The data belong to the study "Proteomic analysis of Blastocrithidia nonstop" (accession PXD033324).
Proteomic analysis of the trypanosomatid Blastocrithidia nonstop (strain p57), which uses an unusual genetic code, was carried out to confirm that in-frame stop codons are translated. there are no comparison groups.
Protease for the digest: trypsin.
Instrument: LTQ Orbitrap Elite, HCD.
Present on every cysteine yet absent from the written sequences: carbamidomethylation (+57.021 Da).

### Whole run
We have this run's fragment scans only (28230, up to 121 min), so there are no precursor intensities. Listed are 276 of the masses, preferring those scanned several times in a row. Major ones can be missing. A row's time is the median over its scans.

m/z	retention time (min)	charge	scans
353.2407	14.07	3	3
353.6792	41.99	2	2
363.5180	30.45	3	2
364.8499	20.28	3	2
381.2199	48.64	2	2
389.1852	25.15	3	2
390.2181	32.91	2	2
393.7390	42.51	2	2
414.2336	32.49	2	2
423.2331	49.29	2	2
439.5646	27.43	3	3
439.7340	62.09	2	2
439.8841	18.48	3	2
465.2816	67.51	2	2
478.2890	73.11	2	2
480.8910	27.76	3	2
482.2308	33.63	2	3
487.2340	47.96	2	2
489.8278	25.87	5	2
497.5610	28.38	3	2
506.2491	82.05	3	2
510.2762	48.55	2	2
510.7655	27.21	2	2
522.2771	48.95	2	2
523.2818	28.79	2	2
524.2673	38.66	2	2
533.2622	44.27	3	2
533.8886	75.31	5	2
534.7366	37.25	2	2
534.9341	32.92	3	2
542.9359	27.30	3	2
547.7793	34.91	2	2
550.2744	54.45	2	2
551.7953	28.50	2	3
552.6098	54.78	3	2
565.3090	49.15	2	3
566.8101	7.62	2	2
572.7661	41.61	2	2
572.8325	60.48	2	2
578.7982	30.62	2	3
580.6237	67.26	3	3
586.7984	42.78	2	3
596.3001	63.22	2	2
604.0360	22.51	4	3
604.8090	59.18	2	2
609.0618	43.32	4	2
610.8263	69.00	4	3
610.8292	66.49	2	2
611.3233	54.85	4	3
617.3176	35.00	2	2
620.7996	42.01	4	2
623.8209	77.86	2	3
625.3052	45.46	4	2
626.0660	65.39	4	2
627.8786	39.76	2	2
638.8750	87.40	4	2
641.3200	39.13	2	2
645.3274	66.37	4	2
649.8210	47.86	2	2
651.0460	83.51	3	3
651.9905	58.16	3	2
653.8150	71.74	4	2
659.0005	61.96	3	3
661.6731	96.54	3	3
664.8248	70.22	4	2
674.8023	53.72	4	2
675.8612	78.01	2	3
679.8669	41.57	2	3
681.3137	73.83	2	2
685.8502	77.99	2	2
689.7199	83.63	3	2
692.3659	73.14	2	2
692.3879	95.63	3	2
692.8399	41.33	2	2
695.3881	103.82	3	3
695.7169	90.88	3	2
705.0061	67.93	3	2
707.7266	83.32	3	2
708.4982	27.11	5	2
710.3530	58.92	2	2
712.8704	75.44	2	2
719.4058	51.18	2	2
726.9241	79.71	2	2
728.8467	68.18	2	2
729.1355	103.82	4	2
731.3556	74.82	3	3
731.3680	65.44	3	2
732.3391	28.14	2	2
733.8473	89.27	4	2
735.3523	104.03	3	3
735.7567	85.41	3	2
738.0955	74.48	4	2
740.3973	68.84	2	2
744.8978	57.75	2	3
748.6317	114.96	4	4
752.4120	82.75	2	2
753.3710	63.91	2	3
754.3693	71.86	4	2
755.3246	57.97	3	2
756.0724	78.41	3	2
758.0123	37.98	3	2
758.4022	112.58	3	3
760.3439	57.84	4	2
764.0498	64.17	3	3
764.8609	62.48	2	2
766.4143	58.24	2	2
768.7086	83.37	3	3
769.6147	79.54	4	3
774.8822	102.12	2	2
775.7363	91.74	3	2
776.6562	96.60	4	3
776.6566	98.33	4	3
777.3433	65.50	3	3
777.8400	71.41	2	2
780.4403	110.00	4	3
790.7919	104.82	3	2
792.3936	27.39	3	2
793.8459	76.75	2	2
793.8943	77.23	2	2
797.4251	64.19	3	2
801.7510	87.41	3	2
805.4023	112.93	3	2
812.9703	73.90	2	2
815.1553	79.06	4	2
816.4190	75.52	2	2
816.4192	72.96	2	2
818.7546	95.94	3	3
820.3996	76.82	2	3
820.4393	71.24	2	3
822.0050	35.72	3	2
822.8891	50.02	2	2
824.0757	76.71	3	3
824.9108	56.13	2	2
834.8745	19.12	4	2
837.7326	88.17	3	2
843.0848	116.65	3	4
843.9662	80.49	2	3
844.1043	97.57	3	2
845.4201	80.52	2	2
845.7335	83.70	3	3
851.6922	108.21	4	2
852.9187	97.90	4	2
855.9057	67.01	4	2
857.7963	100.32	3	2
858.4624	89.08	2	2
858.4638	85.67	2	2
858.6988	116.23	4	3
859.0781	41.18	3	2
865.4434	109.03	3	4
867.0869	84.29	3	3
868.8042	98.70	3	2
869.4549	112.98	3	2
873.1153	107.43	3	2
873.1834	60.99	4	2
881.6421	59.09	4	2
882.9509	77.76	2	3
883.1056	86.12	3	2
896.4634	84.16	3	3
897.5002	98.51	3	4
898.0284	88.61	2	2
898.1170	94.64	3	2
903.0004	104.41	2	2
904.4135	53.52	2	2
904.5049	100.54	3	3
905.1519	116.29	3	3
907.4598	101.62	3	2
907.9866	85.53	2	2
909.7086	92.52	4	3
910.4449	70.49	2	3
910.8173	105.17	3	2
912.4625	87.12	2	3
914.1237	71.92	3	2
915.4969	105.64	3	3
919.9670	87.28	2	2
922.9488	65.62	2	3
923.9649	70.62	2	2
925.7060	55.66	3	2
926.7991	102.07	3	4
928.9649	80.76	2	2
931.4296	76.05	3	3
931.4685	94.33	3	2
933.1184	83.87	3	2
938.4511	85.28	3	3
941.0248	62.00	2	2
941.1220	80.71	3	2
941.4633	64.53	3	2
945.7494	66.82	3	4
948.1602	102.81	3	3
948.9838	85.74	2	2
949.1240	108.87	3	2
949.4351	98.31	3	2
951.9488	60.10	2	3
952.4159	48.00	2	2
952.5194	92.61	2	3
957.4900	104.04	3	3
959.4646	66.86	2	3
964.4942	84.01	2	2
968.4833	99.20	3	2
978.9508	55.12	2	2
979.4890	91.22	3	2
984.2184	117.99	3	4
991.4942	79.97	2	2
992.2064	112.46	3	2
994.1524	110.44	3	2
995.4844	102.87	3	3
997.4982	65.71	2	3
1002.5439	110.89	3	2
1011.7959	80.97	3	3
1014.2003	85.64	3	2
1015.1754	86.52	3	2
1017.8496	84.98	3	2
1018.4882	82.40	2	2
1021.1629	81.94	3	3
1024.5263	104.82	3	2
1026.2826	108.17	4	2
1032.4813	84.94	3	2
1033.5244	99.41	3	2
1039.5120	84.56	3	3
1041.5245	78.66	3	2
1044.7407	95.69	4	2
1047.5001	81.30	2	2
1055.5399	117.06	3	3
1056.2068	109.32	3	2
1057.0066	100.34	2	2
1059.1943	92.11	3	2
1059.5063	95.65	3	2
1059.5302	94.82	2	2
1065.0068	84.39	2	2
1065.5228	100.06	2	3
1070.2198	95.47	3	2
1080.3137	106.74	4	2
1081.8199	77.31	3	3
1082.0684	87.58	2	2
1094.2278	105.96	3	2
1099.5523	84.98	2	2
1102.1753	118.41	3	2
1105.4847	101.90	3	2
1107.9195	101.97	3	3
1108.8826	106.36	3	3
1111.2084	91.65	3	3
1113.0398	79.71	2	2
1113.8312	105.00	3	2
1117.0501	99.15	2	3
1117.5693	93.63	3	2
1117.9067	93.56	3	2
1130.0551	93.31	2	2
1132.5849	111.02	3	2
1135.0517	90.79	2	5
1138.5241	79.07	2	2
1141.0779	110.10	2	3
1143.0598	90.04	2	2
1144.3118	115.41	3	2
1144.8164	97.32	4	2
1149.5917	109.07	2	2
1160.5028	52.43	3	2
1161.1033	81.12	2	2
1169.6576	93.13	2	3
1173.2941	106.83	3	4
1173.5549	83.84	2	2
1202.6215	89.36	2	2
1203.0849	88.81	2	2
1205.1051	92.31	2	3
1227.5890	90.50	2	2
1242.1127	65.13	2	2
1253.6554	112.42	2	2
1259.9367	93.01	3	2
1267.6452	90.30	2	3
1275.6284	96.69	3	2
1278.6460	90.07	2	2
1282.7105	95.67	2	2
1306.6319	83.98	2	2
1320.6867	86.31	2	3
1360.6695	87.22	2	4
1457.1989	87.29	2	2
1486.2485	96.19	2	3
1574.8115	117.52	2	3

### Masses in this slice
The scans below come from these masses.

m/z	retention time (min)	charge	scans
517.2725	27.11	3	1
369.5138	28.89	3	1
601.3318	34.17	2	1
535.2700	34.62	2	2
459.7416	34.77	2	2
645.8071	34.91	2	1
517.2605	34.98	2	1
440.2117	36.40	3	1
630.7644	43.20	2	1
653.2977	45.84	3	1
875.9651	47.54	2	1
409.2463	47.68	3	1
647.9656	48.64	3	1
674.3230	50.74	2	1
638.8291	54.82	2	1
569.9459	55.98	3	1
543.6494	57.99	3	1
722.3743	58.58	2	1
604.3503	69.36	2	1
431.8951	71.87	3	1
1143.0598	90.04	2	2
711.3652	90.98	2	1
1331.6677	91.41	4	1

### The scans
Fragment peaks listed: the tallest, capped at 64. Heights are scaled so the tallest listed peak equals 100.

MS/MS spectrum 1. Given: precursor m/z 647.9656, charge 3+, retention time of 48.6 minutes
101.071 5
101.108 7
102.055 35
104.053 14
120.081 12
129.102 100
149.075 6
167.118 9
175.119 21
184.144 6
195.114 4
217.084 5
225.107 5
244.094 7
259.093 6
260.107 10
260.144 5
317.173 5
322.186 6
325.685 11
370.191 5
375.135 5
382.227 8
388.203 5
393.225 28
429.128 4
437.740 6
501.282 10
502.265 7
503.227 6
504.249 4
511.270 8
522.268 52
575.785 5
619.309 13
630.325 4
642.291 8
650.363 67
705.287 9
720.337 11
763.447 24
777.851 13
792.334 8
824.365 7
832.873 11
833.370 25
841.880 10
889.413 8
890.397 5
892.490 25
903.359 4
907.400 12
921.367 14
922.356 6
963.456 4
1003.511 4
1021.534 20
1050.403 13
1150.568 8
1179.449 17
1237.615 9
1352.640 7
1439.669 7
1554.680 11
Potential peptides:
1. KMQDSDSEEEIKEAFR, probability 99%
Ions assigned: imm. Q = 101.071, a1 = 101.108, imm. E = 102.055, imm. M = 104.053, imm. F = 120.081, y1 = 175.119, internal SE = 217.084, internal QD = 244.094, internal EE = 259.093, internal MQ = 260.107, b2 = 260.144, y5-NH3(2+) = 317.173, y2 = 322.186, y5(2+) = 325.685, b3-H2O = 370.191, internal MQD = 375.135, y6(2+) = 382.227, b3 = 388.203, y3 = 393.225, y7-H2O(2+) = 437.740, y8-H2O(2+) = 502.265, b4 = 503.227, y8(2+) = 511.270, y4 = 522.268, y10(2+) = 619.309, p-NH3(3+) = 642.291, y5 = 650.363, b6 = 705.287, y12(2+) = 720.337, y6 = 763.447, y13(2+) = 777.851, y14-H2O(2+) = 832.873, y14-NH3(2+) = 833.370, y14(2+) = 841.880, y7 = 892.490, b8-H2O = 903.359, y15(2+) = 907.400, b8 = 921.367, y8 = 1021.534, b9 = 1050.403, y9 = 1150.568, b10 = 1179.449, y10 = 1237.615, y11 = 1352.640, y12 = 1439.669

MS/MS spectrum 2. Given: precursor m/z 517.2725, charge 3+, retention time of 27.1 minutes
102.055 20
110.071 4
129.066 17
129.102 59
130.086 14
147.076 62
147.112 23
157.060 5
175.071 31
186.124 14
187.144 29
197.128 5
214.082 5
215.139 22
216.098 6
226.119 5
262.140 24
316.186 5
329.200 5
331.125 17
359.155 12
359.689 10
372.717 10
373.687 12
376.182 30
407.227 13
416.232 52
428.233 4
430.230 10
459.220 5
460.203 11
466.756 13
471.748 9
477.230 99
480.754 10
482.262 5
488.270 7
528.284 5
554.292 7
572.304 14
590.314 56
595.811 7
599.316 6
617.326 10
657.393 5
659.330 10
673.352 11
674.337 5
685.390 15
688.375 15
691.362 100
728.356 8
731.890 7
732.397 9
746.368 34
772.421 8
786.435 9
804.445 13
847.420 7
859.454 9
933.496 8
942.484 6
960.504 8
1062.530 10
Potential peptides:
1. SSGKKEEITITNDK, probability 99%
Ions assigned: imm. E = 102.055, y1-H2O = 129.102, y1-NH3 = 130.086, a2 = 147.076, y1 = 147.112, b2-H2O = 157.060, b2 = 175.071, internal GK = 186.124, internal IT-CO = 187.144, internal IT-H2O = 197.128, b3-H2O = 214.082, internal IT = 215.139, internal TN = 216.098, y2 = 262.140, internal TIT = 316.186, internal TND = 331.125, y3-NH3 = 359.155, b7(2+) = 373.687, y3 = 376.182, b8(2+) = 430.230, y4-H2O = 459.220, y4-NH3 = 460.203, b9-H2O(2+) = 471.748, y4 = 477.230, b9(2+) = 480.754, y5-H2O = 572.304, y5 = 590.314, y10(2+) = 595.811, b6-H2O = 599.316, b6 = 617.326, y6-H2O = 673.352, y6-NH3 = 674.337, y12(2+) = 688.375, y6 = 691.362, b7-H2O = 728.356, y13(2+) = 731.890, y13(2+) M+1 = 732.397, b7 = 746.368, y7-H2O = 786.435, y7 = 804.445, b8 = 859.454, y8 = 933.496, b9-H2O = 942.484, b9 = 960.504, y9 = 1062.530

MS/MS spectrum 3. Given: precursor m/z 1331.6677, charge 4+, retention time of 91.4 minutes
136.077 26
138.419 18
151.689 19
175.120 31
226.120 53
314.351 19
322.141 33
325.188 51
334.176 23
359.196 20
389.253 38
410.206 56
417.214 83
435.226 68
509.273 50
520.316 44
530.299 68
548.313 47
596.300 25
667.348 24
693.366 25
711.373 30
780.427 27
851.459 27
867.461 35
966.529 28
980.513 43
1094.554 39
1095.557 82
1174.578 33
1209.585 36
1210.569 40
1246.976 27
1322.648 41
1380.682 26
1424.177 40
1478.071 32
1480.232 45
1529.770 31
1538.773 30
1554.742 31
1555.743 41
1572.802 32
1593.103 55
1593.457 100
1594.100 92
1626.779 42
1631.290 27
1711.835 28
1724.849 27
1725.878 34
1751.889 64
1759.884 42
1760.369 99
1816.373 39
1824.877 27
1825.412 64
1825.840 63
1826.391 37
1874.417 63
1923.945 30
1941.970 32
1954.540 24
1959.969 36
Potential peptides: no peptide assigned

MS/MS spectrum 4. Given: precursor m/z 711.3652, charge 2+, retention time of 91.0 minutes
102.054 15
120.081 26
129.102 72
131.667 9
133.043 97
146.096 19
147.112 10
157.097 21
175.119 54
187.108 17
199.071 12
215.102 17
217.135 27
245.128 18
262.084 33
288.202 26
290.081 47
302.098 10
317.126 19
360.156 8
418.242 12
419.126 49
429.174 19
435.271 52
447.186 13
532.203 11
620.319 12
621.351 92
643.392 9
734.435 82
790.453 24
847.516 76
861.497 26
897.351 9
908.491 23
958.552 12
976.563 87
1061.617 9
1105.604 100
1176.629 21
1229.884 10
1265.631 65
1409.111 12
Potential peptides:
1. GVCEELLWFLR, probability 99%
Ions assigned: imm. E = 102.054, imm. F = 120.081, a2 = 129.102, imm. C(cam) = 133.043, b2 = 157.097, y1 = 175.119, internal CE-CO = 262.084, y2 = 288.202, internal CE = 290.081, b3 = 317.126, y3-NH3 = 418.242, internal CEE = 419.126, y3 = 435.271, internal CEEL = 532.203, y4 = 621.351, y5 = 734.435, y6 = 847.516, y7-H2O = 958.552, y7 = 976.563, y8 = 1105.604, y9 = 1265.631

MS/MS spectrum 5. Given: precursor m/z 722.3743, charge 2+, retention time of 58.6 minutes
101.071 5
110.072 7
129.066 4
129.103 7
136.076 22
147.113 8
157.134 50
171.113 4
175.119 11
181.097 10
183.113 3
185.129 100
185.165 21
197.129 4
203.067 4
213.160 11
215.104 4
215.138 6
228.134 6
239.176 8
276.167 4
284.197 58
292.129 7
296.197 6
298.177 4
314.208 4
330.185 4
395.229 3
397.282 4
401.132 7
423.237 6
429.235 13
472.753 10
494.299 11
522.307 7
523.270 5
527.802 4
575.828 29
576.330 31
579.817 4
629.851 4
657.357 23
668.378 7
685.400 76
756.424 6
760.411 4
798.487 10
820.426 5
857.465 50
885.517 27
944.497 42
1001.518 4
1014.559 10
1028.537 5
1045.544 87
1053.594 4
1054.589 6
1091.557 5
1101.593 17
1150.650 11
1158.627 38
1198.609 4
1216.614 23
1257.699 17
Potential peptides:
1. GAVDSESIPLNVSR, probability 98%
Ions assigned: a2 = 101.071, b2 = 129.066, y1 = 175.119, b3 = 228.134, y6-NH3 = 668.378, y6 = 685.400, y7 = 798.487, y8 = 885.517, y9 = 1014.559, y10 = 1101.593, y11-H2O = 1198.609, y11 = 1216.614

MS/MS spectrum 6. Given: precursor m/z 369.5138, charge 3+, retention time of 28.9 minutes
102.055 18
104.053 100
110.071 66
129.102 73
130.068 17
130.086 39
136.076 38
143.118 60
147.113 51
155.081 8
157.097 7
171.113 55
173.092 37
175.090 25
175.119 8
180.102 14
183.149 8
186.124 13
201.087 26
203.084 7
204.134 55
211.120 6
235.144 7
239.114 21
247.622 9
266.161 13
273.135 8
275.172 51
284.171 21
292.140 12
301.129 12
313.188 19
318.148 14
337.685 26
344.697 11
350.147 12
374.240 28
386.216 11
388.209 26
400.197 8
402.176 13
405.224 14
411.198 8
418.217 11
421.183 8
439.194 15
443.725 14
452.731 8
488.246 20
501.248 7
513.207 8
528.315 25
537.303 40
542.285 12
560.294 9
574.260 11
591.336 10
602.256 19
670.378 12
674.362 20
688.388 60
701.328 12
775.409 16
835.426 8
Potential peptides:
1. MAETHYVAGK, probability 99%
Ions assigned: imm. E = 102.055, imm. M = 104.053, imm. H = 110.071, y1-H2O = 129.102, y1-NH3 = 130.086, imm. Y = 136.076, internal VA-CO = 143.118, y1 = 147.113, internal VA = 171.113, internal AE-CO = 173.092, a2 = 175.090, y2-H2O = 186.124, internal AE = 201.087, b2 = 203.084, y2 = 204.134, internal TH-CO = 211.120, internal TH = 239.114, internal HY-CO = 273.135, y3 = 275.172, internal HY = 301.129, y6(2+) = 337.685, y4 = 374.240, y7(2+) = 388.209, internal HYV = 400.197, internal THY = 402.176, internal AETH = 439.194, y8-H2O(2+) = 443.725, y8(2+) = 452.731, y9(2+) = 488.246, internal THYV = 501.248, y5 = 537.303, y6 = 674.362, y7 = 775.409

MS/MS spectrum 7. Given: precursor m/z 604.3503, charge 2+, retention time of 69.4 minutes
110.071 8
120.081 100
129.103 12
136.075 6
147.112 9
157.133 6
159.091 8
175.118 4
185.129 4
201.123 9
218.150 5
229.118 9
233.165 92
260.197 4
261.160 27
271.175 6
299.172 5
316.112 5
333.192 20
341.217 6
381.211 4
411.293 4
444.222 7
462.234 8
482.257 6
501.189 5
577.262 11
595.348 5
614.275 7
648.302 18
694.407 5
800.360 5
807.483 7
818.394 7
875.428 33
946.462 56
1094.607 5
Potential peptides:
1. IDTALVITYAK, probability 45%
2. IDTALVLTYAK, probability 45%
Mass alone cannot separate the I and L versions.
Ions assigned, assuming the first: y1-H2O = 129.103, imm. Y = 136.075, y1 = 147.112, a2 = 201.123, y2 = 218.150, b2 = 229.118, y3 = 381.211, y4 = 482.257, y5 = 595.348, y6 = 694.407, y7 = 807.483, y10 = 1094.607

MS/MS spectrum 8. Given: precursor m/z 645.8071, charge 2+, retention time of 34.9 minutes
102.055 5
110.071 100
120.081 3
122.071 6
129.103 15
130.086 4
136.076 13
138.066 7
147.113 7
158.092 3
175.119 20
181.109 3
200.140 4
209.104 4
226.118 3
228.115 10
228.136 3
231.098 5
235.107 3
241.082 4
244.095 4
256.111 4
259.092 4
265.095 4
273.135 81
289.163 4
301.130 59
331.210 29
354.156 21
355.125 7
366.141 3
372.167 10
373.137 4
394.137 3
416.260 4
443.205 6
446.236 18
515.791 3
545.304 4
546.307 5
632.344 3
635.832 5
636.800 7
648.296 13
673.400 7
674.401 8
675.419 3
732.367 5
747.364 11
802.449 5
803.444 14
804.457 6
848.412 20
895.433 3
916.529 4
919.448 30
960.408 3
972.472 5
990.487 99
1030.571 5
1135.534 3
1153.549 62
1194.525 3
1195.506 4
Potential peptides:
1. HYAATVSDDVGR, probability 99%
Ions assigned: imm. H = 110.071, imm. Y = 136.076, y1-NH3 = 158.092, y1 = 175.119, internal YA = 235.107, a2 = 273.135, b2 = 301.130, y3 = 331.210, b3-H2O = 354.156, b3 = 372.167, b4 = 443.205, y4 = 446.236, p-H2O(2+) = 636.800, y6 = 648.296, y7 = 747.364, y8 = 848.412, y9 = 919.448, b9 = 960.408, y10-H2O = 972.472, y10 = 990.487, y11-H2O = 1135.534, y11 = 1153.549

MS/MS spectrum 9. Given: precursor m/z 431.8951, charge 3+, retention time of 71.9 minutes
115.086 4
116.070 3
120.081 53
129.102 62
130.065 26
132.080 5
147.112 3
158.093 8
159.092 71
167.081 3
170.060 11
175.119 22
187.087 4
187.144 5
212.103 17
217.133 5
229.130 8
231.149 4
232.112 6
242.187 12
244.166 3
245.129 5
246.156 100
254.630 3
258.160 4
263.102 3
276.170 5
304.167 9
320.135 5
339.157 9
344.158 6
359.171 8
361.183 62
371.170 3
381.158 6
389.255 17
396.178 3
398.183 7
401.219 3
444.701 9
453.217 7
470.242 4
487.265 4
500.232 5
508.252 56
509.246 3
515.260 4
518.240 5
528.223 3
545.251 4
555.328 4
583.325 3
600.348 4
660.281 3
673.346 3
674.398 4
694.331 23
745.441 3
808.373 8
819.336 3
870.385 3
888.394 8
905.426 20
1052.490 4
Potential peptides:
1. LKFPNWFDAR, probability 98%
Ions assigned: imm. F = 120.081, y1-NH3 = 158.093, imm. W = 159.092, y1 = 175.119, internal PN = 212.103, internal FP-CO = 217.133, y2-NH3 = 229.130, b2 = 242.187, internal FP = 245.129, y2 = 246.156, y4(2+) = 254.630, internal FD = 263.102, internal KF = 276.170, y5-NH3(2+) = 339.157, y3-NH3 = 344.158, internal FPN = 359.171, y3 = 361.183, b3 = 389.255, y6-NH3(2+) = 396.178, internal PNW = 398.183, y7-NH3(2+) = 444.701, y7(2+) = 453.217, internal KFPN = 487.265, y4 = 508.252, y8-NH3(2+) = 518.240, internal FPNW = 545.251, b5-NH3 = 583.325, b5 = 600.348, internal PNWFD = 660.281, y5 = 694.331, y6 = 808.373, y7-NH3 = 888.394, y7 = 905.426, y8 = 1052.490

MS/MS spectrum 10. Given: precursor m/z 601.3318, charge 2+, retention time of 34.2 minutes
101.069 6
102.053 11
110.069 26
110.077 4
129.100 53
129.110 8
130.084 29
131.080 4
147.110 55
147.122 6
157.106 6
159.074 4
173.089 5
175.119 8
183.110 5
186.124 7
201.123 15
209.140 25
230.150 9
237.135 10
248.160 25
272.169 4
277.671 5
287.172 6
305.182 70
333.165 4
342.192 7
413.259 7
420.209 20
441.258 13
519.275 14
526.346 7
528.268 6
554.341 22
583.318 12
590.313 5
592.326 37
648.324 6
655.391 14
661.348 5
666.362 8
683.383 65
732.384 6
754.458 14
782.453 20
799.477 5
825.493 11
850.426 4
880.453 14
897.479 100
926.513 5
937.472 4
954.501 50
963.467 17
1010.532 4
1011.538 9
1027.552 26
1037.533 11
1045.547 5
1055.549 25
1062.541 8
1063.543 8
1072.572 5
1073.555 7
Potential peptides:
1. RGQVLEVDGTK, probability 99%
Ions assigned: y1-NH3 = 130.084, y1 = 147.110, y2-H2O = 230.150, y2 = 248.160, b5(2+) = 277.671, y3-H2O = 287.172, y3 = 305.182, b3 = 342.192, a4 = 413.259, y4 = 420.209, b4 = 441.258, y5 = 519.275, a5 = 526.346, b5 = 554.341, p-H2O(2+) = 592.326, y6 = 648.324, a6 = 655.391, b6-NH3 = 666.362, b6 = 683.383, a7 = 754.458, b7 = 782.453, b8-NH3 = 880.453, b8 = 897.479, b9-NH3 = 937.472, b9 = 954.501, y10-H2O = 1027.552, b10-H2O = 1037.533, y10 = 1045.547, b10 = 1055.549

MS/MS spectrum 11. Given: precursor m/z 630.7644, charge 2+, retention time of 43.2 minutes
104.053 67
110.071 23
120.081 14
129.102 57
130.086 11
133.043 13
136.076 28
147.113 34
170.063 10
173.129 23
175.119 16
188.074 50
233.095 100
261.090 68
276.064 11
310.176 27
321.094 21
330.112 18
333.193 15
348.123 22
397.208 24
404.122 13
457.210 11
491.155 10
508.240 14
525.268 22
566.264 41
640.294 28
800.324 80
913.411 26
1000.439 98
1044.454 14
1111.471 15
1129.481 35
Potential peptides:
1. MESLCDQSYK, probability 99%
Ions assigned: imm. M = 104.053, y1-H2O = 129.102, y1-NH3 = 130.086, imm. C(cam) = 133.043, imm. Y = 136.076, y1 = 147.113, a2 = 233.095, b2 = 261.090, internal CD = 276.064, y2 = 310.176, b3-H2O = 330.112, b3 = 348.123, y3 = 397.208, internal CDQ = 404.122, y7(2+) = 457.210, internal CDQS = 491.155, y4-NH3 = 508.240, y4 = 525.268, y5 = 640.294, y6 = 800.324, y7 = 913.411, y8 = 1000.439, y9-H2O = 1111.471, y9 = 1129.481

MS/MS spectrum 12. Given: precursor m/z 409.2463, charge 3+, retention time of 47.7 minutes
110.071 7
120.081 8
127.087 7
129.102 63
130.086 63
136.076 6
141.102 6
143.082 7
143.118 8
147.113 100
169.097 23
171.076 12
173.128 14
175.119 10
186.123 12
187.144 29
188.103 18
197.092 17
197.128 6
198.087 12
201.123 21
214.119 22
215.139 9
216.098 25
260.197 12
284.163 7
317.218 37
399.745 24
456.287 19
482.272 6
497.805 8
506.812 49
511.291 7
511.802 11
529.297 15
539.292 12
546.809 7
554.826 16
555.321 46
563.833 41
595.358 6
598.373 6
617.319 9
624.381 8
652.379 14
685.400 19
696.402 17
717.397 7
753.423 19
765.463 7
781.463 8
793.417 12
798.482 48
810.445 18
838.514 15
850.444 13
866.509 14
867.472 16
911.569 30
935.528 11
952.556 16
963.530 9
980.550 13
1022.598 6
Potential peptides:
1. VNTLIRPDGLK, probability 99%
Ions assigned: y1-H2O = 129.102, y1-NH3 = 130.086, y1 = 147.113, a2 = 186.123, internal TL-CO = 187.144, internal NT-CO = 188.103, b2-NH3 = 197.092, internal TL-H2O = 197.128, internal NT-H2O = 198.087, b2 = 214.119, internal TL = 215.139, internal NT = 216.098, y2 = 260.197, y3 = 317.218, y7(2+) = 399.745, y8(2+) = 456.287, internal IRPD = 482.272, y9-H2O(2+) = 497.805, y9(2+) = 506.812, y5-H2O = 511.291, y5 = 529.297, y10-H2O(2+) = 554.826, y10-NH3(2+) = 555.321, y10(2+) = 563.833, y6 = 685.400, y7-NH3 = 781.463, y7 = 798.482, y8 = 911.569

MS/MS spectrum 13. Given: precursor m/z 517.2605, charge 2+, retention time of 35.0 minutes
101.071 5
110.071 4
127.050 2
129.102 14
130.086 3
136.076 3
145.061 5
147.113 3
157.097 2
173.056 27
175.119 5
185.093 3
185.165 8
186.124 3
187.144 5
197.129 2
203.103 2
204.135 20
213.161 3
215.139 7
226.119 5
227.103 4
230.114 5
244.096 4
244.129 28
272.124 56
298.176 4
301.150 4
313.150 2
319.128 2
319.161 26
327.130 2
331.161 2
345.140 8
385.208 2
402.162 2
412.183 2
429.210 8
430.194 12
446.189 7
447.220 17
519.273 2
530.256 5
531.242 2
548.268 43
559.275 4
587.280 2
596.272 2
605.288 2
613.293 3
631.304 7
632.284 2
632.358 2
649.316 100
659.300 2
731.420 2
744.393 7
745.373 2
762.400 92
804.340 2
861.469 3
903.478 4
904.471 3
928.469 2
Potential peptides:
1. DGVITTQDGK, probability 99%
Ions assigned: imm. Q = 101.071, y1-H2O = 129.102, y1-NH3 = 130.086, a2 = 145.061, y1 = 147.113, internal GV = 157.097, b2 = 173.056, internal TT-H2O = 185.093, internal VI-CO = 185.165, y2-H2O = 186.124, internal IT-CO = 187.144, internal IT-H2O = 197.129, internal TT = 203.103, y2 = 204.135, internal VI = 213.161, internal IT = 215.139, internal TQ = 230.114, a3 = 244.129, b3 = 272.124, y3-H2O = 301.150, internal TTQ-H2O = 313.150, y3 = 319.161, internal TQD-H2O = 327.130, internal TTQ = 331.161, internal TQD = 345.140, b4 = 385.208, internal TQDG = 402.162, y4-H2O = 429.210, y4-NH3 = 430.194, internal TTQD = 446.189, y4 = 447.220, y5-H2O = 530.256, y5-NH3 = 531.242, y5 = 548.268, y6-H2O = 631.304, y6-NH3 = 632.284, y6 = 649.316, y7-H2O = 744.393, y7-NH3 = 745.373, y7 = 762.400, y8 = 861.469

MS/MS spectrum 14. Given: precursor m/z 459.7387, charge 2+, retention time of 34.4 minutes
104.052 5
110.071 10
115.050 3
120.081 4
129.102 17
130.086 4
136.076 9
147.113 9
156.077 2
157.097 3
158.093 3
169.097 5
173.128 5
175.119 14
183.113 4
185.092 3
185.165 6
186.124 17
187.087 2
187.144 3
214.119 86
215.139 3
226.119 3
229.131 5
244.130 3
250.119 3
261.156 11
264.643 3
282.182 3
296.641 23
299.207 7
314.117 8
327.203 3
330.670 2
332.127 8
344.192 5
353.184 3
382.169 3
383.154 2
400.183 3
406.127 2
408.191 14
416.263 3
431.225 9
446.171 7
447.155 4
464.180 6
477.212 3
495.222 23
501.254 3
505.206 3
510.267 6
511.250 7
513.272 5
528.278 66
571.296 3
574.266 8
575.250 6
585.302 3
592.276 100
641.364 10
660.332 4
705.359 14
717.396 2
Potential peptides:
1. GGVLPSM[Oxidation]NK, probability 99%
Ions assigned: imm. M = 104.052, b2 = 115.050, y1-H2O = 129.102, y1-NH3 = 130.086, y1 = 147.113, internal GV = 157.097, internal PS = 185.092, a3 = 186.124, b3 = 214.119, y2-NH3 = 244.130, y2 = 261.156, y5-CH4SO(2+) = 264.643, y5(2+) = 296.641, a4 = 299.207, internal PSM[Oxidation]-H2O = 314.117, b4 = 327.203, internal PSM[Oxidation] = 332.127, y3-CH4SO = 344.192, y6(2+) = 353.184, y3 = 408.191, y8(2+) = 431.225, internal PSM[Oxidation]N = 446.171, y4-H2O = 477.212, y4 = 495.222, y5-CH4SO = 528.278, y5-H2O = 574.266, y5-NH3 = 575.250, y5 = 592.276, y6-CH4SO = 641.364, y6 = 705.359

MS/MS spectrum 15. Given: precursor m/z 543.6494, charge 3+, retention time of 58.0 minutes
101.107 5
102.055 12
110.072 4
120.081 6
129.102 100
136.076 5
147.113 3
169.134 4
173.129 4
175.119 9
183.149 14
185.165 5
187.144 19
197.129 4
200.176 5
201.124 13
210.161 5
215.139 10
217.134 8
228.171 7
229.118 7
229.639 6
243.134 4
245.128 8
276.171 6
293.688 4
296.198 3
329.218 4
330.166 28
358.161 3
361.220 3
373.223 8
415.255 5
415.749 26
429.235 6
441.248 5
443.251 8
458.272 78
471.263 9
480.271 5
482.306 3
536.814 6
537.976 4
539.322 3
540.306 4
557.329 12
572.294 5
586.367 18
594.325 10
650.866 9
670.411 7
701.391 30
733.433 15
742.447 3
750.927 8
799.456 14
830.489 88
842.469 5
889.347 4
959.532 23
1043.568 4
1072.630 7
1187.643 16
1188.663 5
Potential peptides:
1. KVTLDIEPFKPVSR, probability 99%
Ions assigned: a1 = 101.107, imm. E = 102.055, imm. F = 120.081, internal PV-CO = 169.134, internal VT-CO = 173.129, y1 = 175.119, internal TL-CO = 187.144, internal PV = 197.129, a2 = 200.176, internal VT = 201.124, b2-H2O = 210.161, internal TL = 215.139, internal PF-CO = 217.134, b2 = 228.171, internal LD = 229.118, y4(2+) = 229.639, internal IE = 243.134, internal PF = 245.128, internal FK = 276.171, y5(2+) = 293.688, b3 = 329.218, internal TLD = 330.166, internal DIE = 358.161, y3 = 361.220, internal PFK = 373.223, y7(2+) = 415.749, internal VTLD = 429.235, y4-NH3 = 441.248, internal TLDI = 443.251, y4 = 458.272, y8-H2O(2+) = 471.263, y8(2+) = 480.271, y9(2+) = 536.814, p-NH3(3+) = 537.976, b5-H2O = 539.322, b5-NH3 = 540.306, b5 = 557.329, y5 = 586.367, y10(2+) = 594.325, y11(2+) = 650.866, b6 = 670.411, y12(2+) = 701.391, y6 = 733.433, y13(2+) = 750.927, b7 = 799.456, y7 = 830.489, y8 = 959.532, b9 = 1043.568, y10 = 1187.643

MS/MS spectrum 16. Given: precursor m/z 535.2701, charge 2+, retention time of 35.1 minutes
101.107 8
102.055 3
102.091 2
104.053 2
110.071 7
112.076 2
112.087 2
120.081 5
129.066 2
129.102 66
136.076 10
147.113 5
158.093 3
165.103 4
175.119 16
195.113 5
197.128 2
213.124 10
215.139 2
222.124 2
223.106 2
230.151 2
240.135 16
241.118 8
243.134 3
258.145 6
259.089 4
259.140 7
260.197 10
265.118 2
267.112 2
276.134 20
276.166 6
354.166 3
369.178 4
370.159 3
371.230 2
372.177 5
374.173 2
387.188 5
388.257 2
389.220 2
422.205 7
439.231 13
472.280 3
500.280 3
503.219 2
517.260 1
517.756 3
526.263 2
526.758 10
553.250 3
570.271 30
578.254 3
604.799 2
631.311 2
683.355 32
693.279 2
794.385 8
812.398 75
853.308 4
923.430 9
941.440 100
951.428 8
Potential peptides:
1. KEELM[Oxidation]FTR, probability 99%
Ions assigned: a1 = 101.107, imm. E = 102.055, imm. M = 104.053, imm. R-NH3 = 112.087, imm. F = 120.081, y1-NH3 = 158.093, y1 = 175.119, internal EL-CO = 215.139, a2 = 230.151, b2-H2O = 240.135, b2-NH3 = 241.118, internal EL = 243.134, b2 = 258.145, y2-NH3 = 259.140, y2 = 276.166, internal EEL-H2O = 354.166, b3-H2O = 369.178, b3-NH3 = 370.159, internal EEL = 372.177, b3 = 387.188, p-H2O(2+) = 526.263, p-NH3(2+) = 526.758, y4-NH3 = 553.250, y4 = 570.271, y5 = 683.355, y6 = 812.398, y7-H2O = 923.430, y7 = 941.440

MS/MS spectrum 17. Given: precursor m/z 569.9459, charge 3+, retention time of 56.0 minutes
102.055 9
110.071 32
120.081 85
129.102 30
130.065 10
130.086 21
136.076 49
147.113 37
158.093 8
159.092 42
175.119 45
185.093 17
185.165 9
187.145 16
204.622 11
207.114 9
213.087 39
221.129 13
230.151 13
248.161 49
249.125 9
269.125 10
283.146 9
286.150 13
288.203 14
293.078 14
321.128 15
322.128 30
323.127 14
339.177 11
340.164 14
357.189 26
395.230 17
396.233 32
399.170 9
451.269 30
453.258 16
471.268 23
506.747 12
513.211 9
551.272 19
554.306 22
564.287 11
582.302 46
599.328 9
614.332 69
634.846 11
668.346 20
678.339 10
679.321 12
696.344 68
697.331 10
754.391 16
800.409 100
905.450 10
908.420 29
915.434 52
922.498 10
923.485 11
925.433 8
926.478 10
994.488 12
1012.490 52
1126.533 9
Potential peptides:
1. ERAPQNPDWYYIR, probability 99%
Ions assigned: a1 = 102.055, imm. Y = 136.076, y1-NH3 = 158.093, imm. W = 159.092, y1 = 175.119, internal PD-CO = 185.093, internal PD = 213.087, b2-NH3 = 269.125, b2 = 286.150, y2 = 288.203, b3-H2O = 339.177, b3-NH3 = 340.164, b3 = 357.189, y3 = 451.269, internal RAPQ = 453.258, y7(2+) = 506.747, internal WYY = 513.211, a5 = 554.306, b5-H2O = 564.287, b5 = 582.302, y4 = 614.332, a6 = 668.346, b6-H2O = 678.339, b6-NH3 = 679.321, b6 = 696.344, y5 = 800.409, b8 = 908.420, y6 = 915.434, y7-H2O = 994.488, y7 = 1012.490, y8 = 1126.533

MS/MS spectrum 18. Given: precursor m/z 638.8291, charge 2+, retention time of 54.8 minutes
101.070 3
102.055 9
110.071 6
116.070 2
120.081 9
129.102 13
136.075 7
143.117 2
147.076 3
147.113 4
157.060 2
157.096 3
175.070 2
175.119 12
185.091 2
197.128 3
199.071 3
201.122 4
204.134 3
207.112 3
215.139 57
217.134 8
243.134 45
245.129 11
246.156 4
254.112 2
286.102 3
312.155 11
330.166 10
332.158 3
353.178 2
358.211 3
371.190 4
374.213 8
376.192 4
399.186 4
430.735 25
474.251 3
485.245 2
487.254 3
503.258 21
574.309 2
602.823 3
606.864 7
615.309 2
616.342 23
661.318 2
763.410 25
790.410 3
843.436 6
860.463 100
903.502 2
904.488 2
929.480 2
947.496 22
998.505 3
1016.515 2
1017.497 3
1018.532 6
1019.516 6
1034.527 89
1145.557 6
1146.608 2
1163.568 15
Potential peptides:
1. LESSPFIEQAR, probability 99%
Ions assigned: imm. Q = 101.070, imm. E = 102.055, imm. F = 120.081, internal SS-CO = 147.076, internal SS-H2O = 157.060, internal SP-CO = 157.096, internal SS = 175.070, y1 = 175.119, internal SP = 185.091, a2 = 215.139, internal PF-CO = 217.134, b2 = 243.134, internal PF = 245.129, y2 = 246.156, b3-H2O = 312.155, b3 = 330.166, internal SPF = 332.158, internal PFI = 358.211, internal IEQ = 371.190, y3 = 374.213, b4-H2O = 399.186, y7(2+) = 430.735, y8(2+) = 474.251, y4-H2O = 485.245, internal PFIE = 487.254, y4 = 503.258, internal PFIEQ = 615.309, y5 = 616.342, b6 = 661.318, y6 = 763.410, y7-NH3 = 843.436, y7 = 860.463, y8-H2O = 929.480, y8 = 947.496, y9-H2O = 1016.515, y9-NH3 = 1017.497, y9 = 1034.527, y10-H2O = 1145.557, y10 = 1163.568

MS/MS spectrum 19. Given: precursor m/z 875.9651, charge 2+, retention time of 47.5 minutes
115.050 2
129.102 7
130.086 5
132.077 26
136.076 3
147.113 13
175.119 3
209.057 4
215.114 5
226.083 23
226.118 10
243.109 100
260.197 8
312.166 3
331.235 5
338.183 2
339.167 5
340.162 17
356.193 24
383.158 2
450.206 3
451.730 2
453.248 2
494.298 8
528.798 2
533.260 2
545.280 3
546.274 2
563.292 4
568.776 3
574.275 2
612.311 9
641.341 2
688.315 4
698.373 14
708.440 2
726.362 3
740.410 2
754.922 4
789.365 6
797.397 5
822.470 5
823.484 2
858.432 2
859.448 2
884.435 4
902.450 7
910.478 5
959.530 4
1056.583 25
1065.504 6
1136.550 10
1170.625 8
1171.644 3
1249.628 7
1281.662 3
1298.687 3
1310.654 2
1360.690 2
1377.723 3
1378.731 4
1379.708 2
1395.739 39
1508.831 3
Potential peptides:
1. NQLPQNPHNTIYAIK, probability 99%
Ions assigned: y1-H2O = 129.102, y1-NH3 = 130.086, imm. Y = 136.076, y1 = 147.113, a2 = 215.114, b2-NH3 = 226.083, internal PQ = 226.118, b2 = 243.109, y2 = 260.197, y3 = 331.235, b3-H2O = 338.183, b3-NH3 = 339.167, internal PQN = 340.162, b3 = 356.193, b4 = 453.248, y4 = 494.298, y9(2+) = 528.798, b5-H2O = 563.292, internal PQNPH = 574.275, y11-NH3(2+) = 641.341, internal PQNPHN = 688.315, y12(2+) = 698.373, internal PHNTIY = 726.362, y13(2+) = 754.922, y7 = 822.470, y8 = 959.530, y9 = 1056.583, y10 = 1170.625, y11-NH3 = 1281.662, y11 = 1298.687, y12-H2O = 1377.723, y12-H2O M+1 = 1378.731, y12 = 1395.739, y13 = 1508.831

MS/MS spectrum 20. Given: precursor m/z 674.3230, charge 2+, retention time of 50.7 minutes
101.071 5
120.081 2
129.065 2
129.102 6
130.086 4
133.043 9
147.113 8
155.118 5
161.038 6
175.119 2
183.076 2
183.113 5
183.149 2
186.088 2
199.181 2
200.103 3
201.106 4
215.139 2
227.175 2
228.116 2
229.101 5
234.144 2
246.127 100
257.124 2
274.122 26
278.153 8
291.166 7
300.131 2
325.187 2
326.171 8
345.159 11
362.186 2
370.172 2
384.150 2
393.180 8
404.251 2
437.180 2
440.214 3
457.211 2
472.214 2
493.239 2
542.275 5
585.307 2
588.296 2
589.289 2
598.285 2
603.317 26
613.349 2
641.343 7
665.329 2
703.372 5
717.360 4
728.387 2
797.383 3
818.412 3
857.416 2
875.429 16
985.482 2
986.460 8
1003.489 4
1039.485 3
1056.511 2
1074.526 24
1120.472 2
Potential peptides:
1. CIAQGTNPIDMK, probability 99%
Ions assigned: imm. Q = 101.071, y1-H2O = 129.102, y1-NH3 = 130.086, a1 = 133.043, y1 = 147.113, internal QG = 186.088, internal AQ = 200.103, a2 = 246.127, internal AQG = 257.124, b2 = 274.122, y2 = 278.153, internal NPI = 325.187, internal PID = 326.171, b3 = 345.159, internal GTNP = 370.172, y3 = 393.180, internal NPID = 440.214, internal PIDM = 457.211, y9-H2O(2+) = 493.239, y5-H2O = 585.307, y5 = 603.317, y6 = 717.360, y7 = 818.412, y8-H2O = 857.416, y8 = 875.429, y9-H2O = 985.482, y9-NH3 = 986.460, y9 = 1003.489, y10-H2O = 1056.511, y10 = 1074.526

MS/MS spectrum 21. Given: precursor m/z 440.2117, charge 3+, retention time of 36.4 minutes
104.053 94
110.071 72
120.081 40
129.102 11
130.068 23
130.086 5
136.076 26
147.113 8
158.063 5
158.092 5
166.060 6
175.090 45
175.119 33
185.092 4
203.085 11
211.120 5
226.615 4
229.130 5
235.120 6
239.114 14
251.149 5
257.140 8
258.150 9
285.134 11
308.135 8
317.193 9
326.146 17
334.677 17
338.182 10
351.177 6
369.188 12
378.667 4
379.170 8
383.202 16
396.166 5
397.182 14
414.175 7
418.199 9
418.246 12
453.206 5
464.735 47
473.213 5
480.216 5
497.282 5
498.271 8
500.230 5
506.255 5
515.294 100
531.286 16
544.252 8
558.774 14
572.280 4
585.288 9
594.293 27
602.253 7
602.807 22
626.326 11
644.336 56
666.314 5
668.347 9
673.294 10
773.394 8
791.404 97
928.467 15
Potential peptides:
1. M[Oxidation]AATHFEPTAAR, probability 80%
2. MAATH[Oxidation]FEPTAAR, probability 15%
Too few site-determining ions to place the modification firmly.
Ions assigned, assuming the first: imm. M = 104.053, imm. H = 110.071, imm. F = 120.081, y1-NH3 = 158.092, y1 = 175.119, internal TH-CO = 211.120, y2-NH3 = 229.130, internal TH = 239.114, internal HF-CO = 257.140, y5(2+) = 258.150, internal HF = 285.134, y3 = 317.193, internal HFE-H2O = 396.166, internal HFE = 414.175, y8(2+) = 464.735, y5-H2O = 497.282, y5-NH3 = 498.271, y9-H2O(2+) = 506.255, y5 = 515.294, y6-H2O = 626.326, y6 = 644.336, y7-H2O = 773.394, y7 = 791.404, y8 = 928.467

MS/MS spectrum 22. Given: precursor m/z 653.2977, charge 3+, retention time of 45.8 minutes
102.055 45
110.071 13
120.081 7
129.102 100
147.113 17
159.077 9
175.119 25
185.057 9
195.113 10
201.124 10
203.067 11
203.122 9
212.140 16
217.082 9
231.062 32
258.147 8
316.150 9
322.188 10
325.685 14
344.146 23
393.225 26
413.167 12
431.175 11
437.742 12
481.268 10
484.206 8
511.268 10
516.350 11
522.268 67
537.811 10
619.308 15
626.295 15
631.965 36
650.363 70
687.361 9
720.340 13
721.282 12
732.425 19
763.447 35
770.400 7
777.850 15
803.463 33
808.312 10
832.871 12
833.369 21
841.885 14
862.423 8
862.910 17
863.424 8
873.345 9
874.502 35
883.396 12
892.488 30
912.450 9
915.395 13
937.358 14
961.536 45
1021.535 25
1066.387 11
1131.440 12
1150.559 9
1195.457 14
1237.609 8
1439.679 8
Compared with scan 1, this peptide measures about 16.00 Da heavier. Recurring here: that scan's y8, y8(2+), y10, y10(2+), y12, y12(2+), y13(2+) and y14(2+). Shifted by that mass, divided by the ion's charge: that scan's b6 to 721.282, b8 to 937.358, y15(2+) to 915.395.
Potential peptides:
1. KM[Oxidation]QDSDSEEEIKEAFR, probability 99%
Ions assigned: imm. E = 102.055, imm. F = 120.081, y1 = 175.119, internal DS-H2O = 185.057, internal DS = 203.067, b2-CH4SO = 212.140, internal SE = 217.082, internal KE = 258.147, y2 = 322.188, y5(2+) = 325.685, y3 = 393.225, y7-H2O(2+) = 437.742, y8(2+) = 511.268, y4 = 522.268, y10(2+) = 619.308, p-CH4SO(3+) = 631.965, y5 = 650.363, y12(2+) = 720.340, b6 = 721.282, y6 = 763.447, y13(2+) = 777.850, b7 = 808.312, y14-H2O(2+) = 832.871, y14-NH3(2+) = 833.369, y14(2+) = 841.885, y15-CH4SO(2+) = 883.396, y7 = 892.488, y15(2+) = 915.395, b8 = 937.358, y8 = 1021.535, b10-CH4SO = 1131.440, y10 = 1237.609, y12 = 1439.679

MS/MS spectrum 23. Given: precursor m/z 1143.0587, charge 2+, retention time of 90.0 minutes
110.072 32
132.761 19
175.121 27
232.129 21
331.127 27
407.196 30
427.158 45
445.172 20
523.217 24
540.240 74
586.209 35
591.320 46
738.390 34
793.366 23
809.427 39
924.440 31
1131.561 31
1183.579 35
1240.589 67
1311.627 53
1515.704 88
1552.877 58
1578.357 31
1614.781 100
Potential peptides:
1. INDNTIVGFAGSTADAFALMEK, probability 90%
Ions assigned: internal DNT = 331.127, y3 = 407.196, internal NDNT = 445.172, b5-H2O = 540.240, y5 = 591.320, y6 = 738.390, y7 = 809.427, y8 = 924.440, y11 = 1183.579, y12 = 1240.589, y13 = 1311.627, y15 = 1515.704, y16 = 1614.781

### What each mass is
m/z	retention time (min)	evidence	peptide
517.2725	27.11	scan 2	SSGKKEEITITNDK
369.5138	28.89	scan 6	MAETHYVAGK
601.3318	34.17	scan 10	RGQVLEVDGTK
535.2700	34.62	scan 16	KEELM[Oxidation]FTR
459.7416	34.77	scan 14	GGVLPSM[Oxidation]NK
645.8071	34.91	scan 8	HYAATVSDDVGR
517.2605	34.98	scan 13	DGVITTQDGK
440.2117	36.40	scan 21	M[Oxidation]AATHFEPTAAR (site uncertain)
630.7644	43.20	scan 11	MESLCDQSYK
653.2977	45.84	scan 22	KM[Oxidation]QDSDSEEEIKEAFR
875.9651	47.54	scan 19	NQLPQNPHNTIYAIK
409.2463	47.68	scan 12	VNTLIRPDGLK
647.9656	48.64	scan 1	KMQDSDSEEEIKEAFR
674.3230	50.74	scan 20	CIAQGTNPIDMK
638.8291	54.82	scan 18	LESSPFIEQAR
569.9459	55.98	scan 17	ERAPQNPDWYYIR
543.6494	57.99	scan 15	KVTLDIEPFKPVSR
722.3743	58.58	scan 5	GAVDSESIPLNVSR
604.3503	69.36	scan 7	IDTALVITYAK (I or L uncertain)
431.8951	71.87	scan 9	LKFPNWFDAR
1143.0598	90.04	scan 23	INDNTIVGFAGSTADAFALMEK
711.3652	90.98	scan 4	GVCEELLWFLR
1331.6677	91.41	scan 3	unknown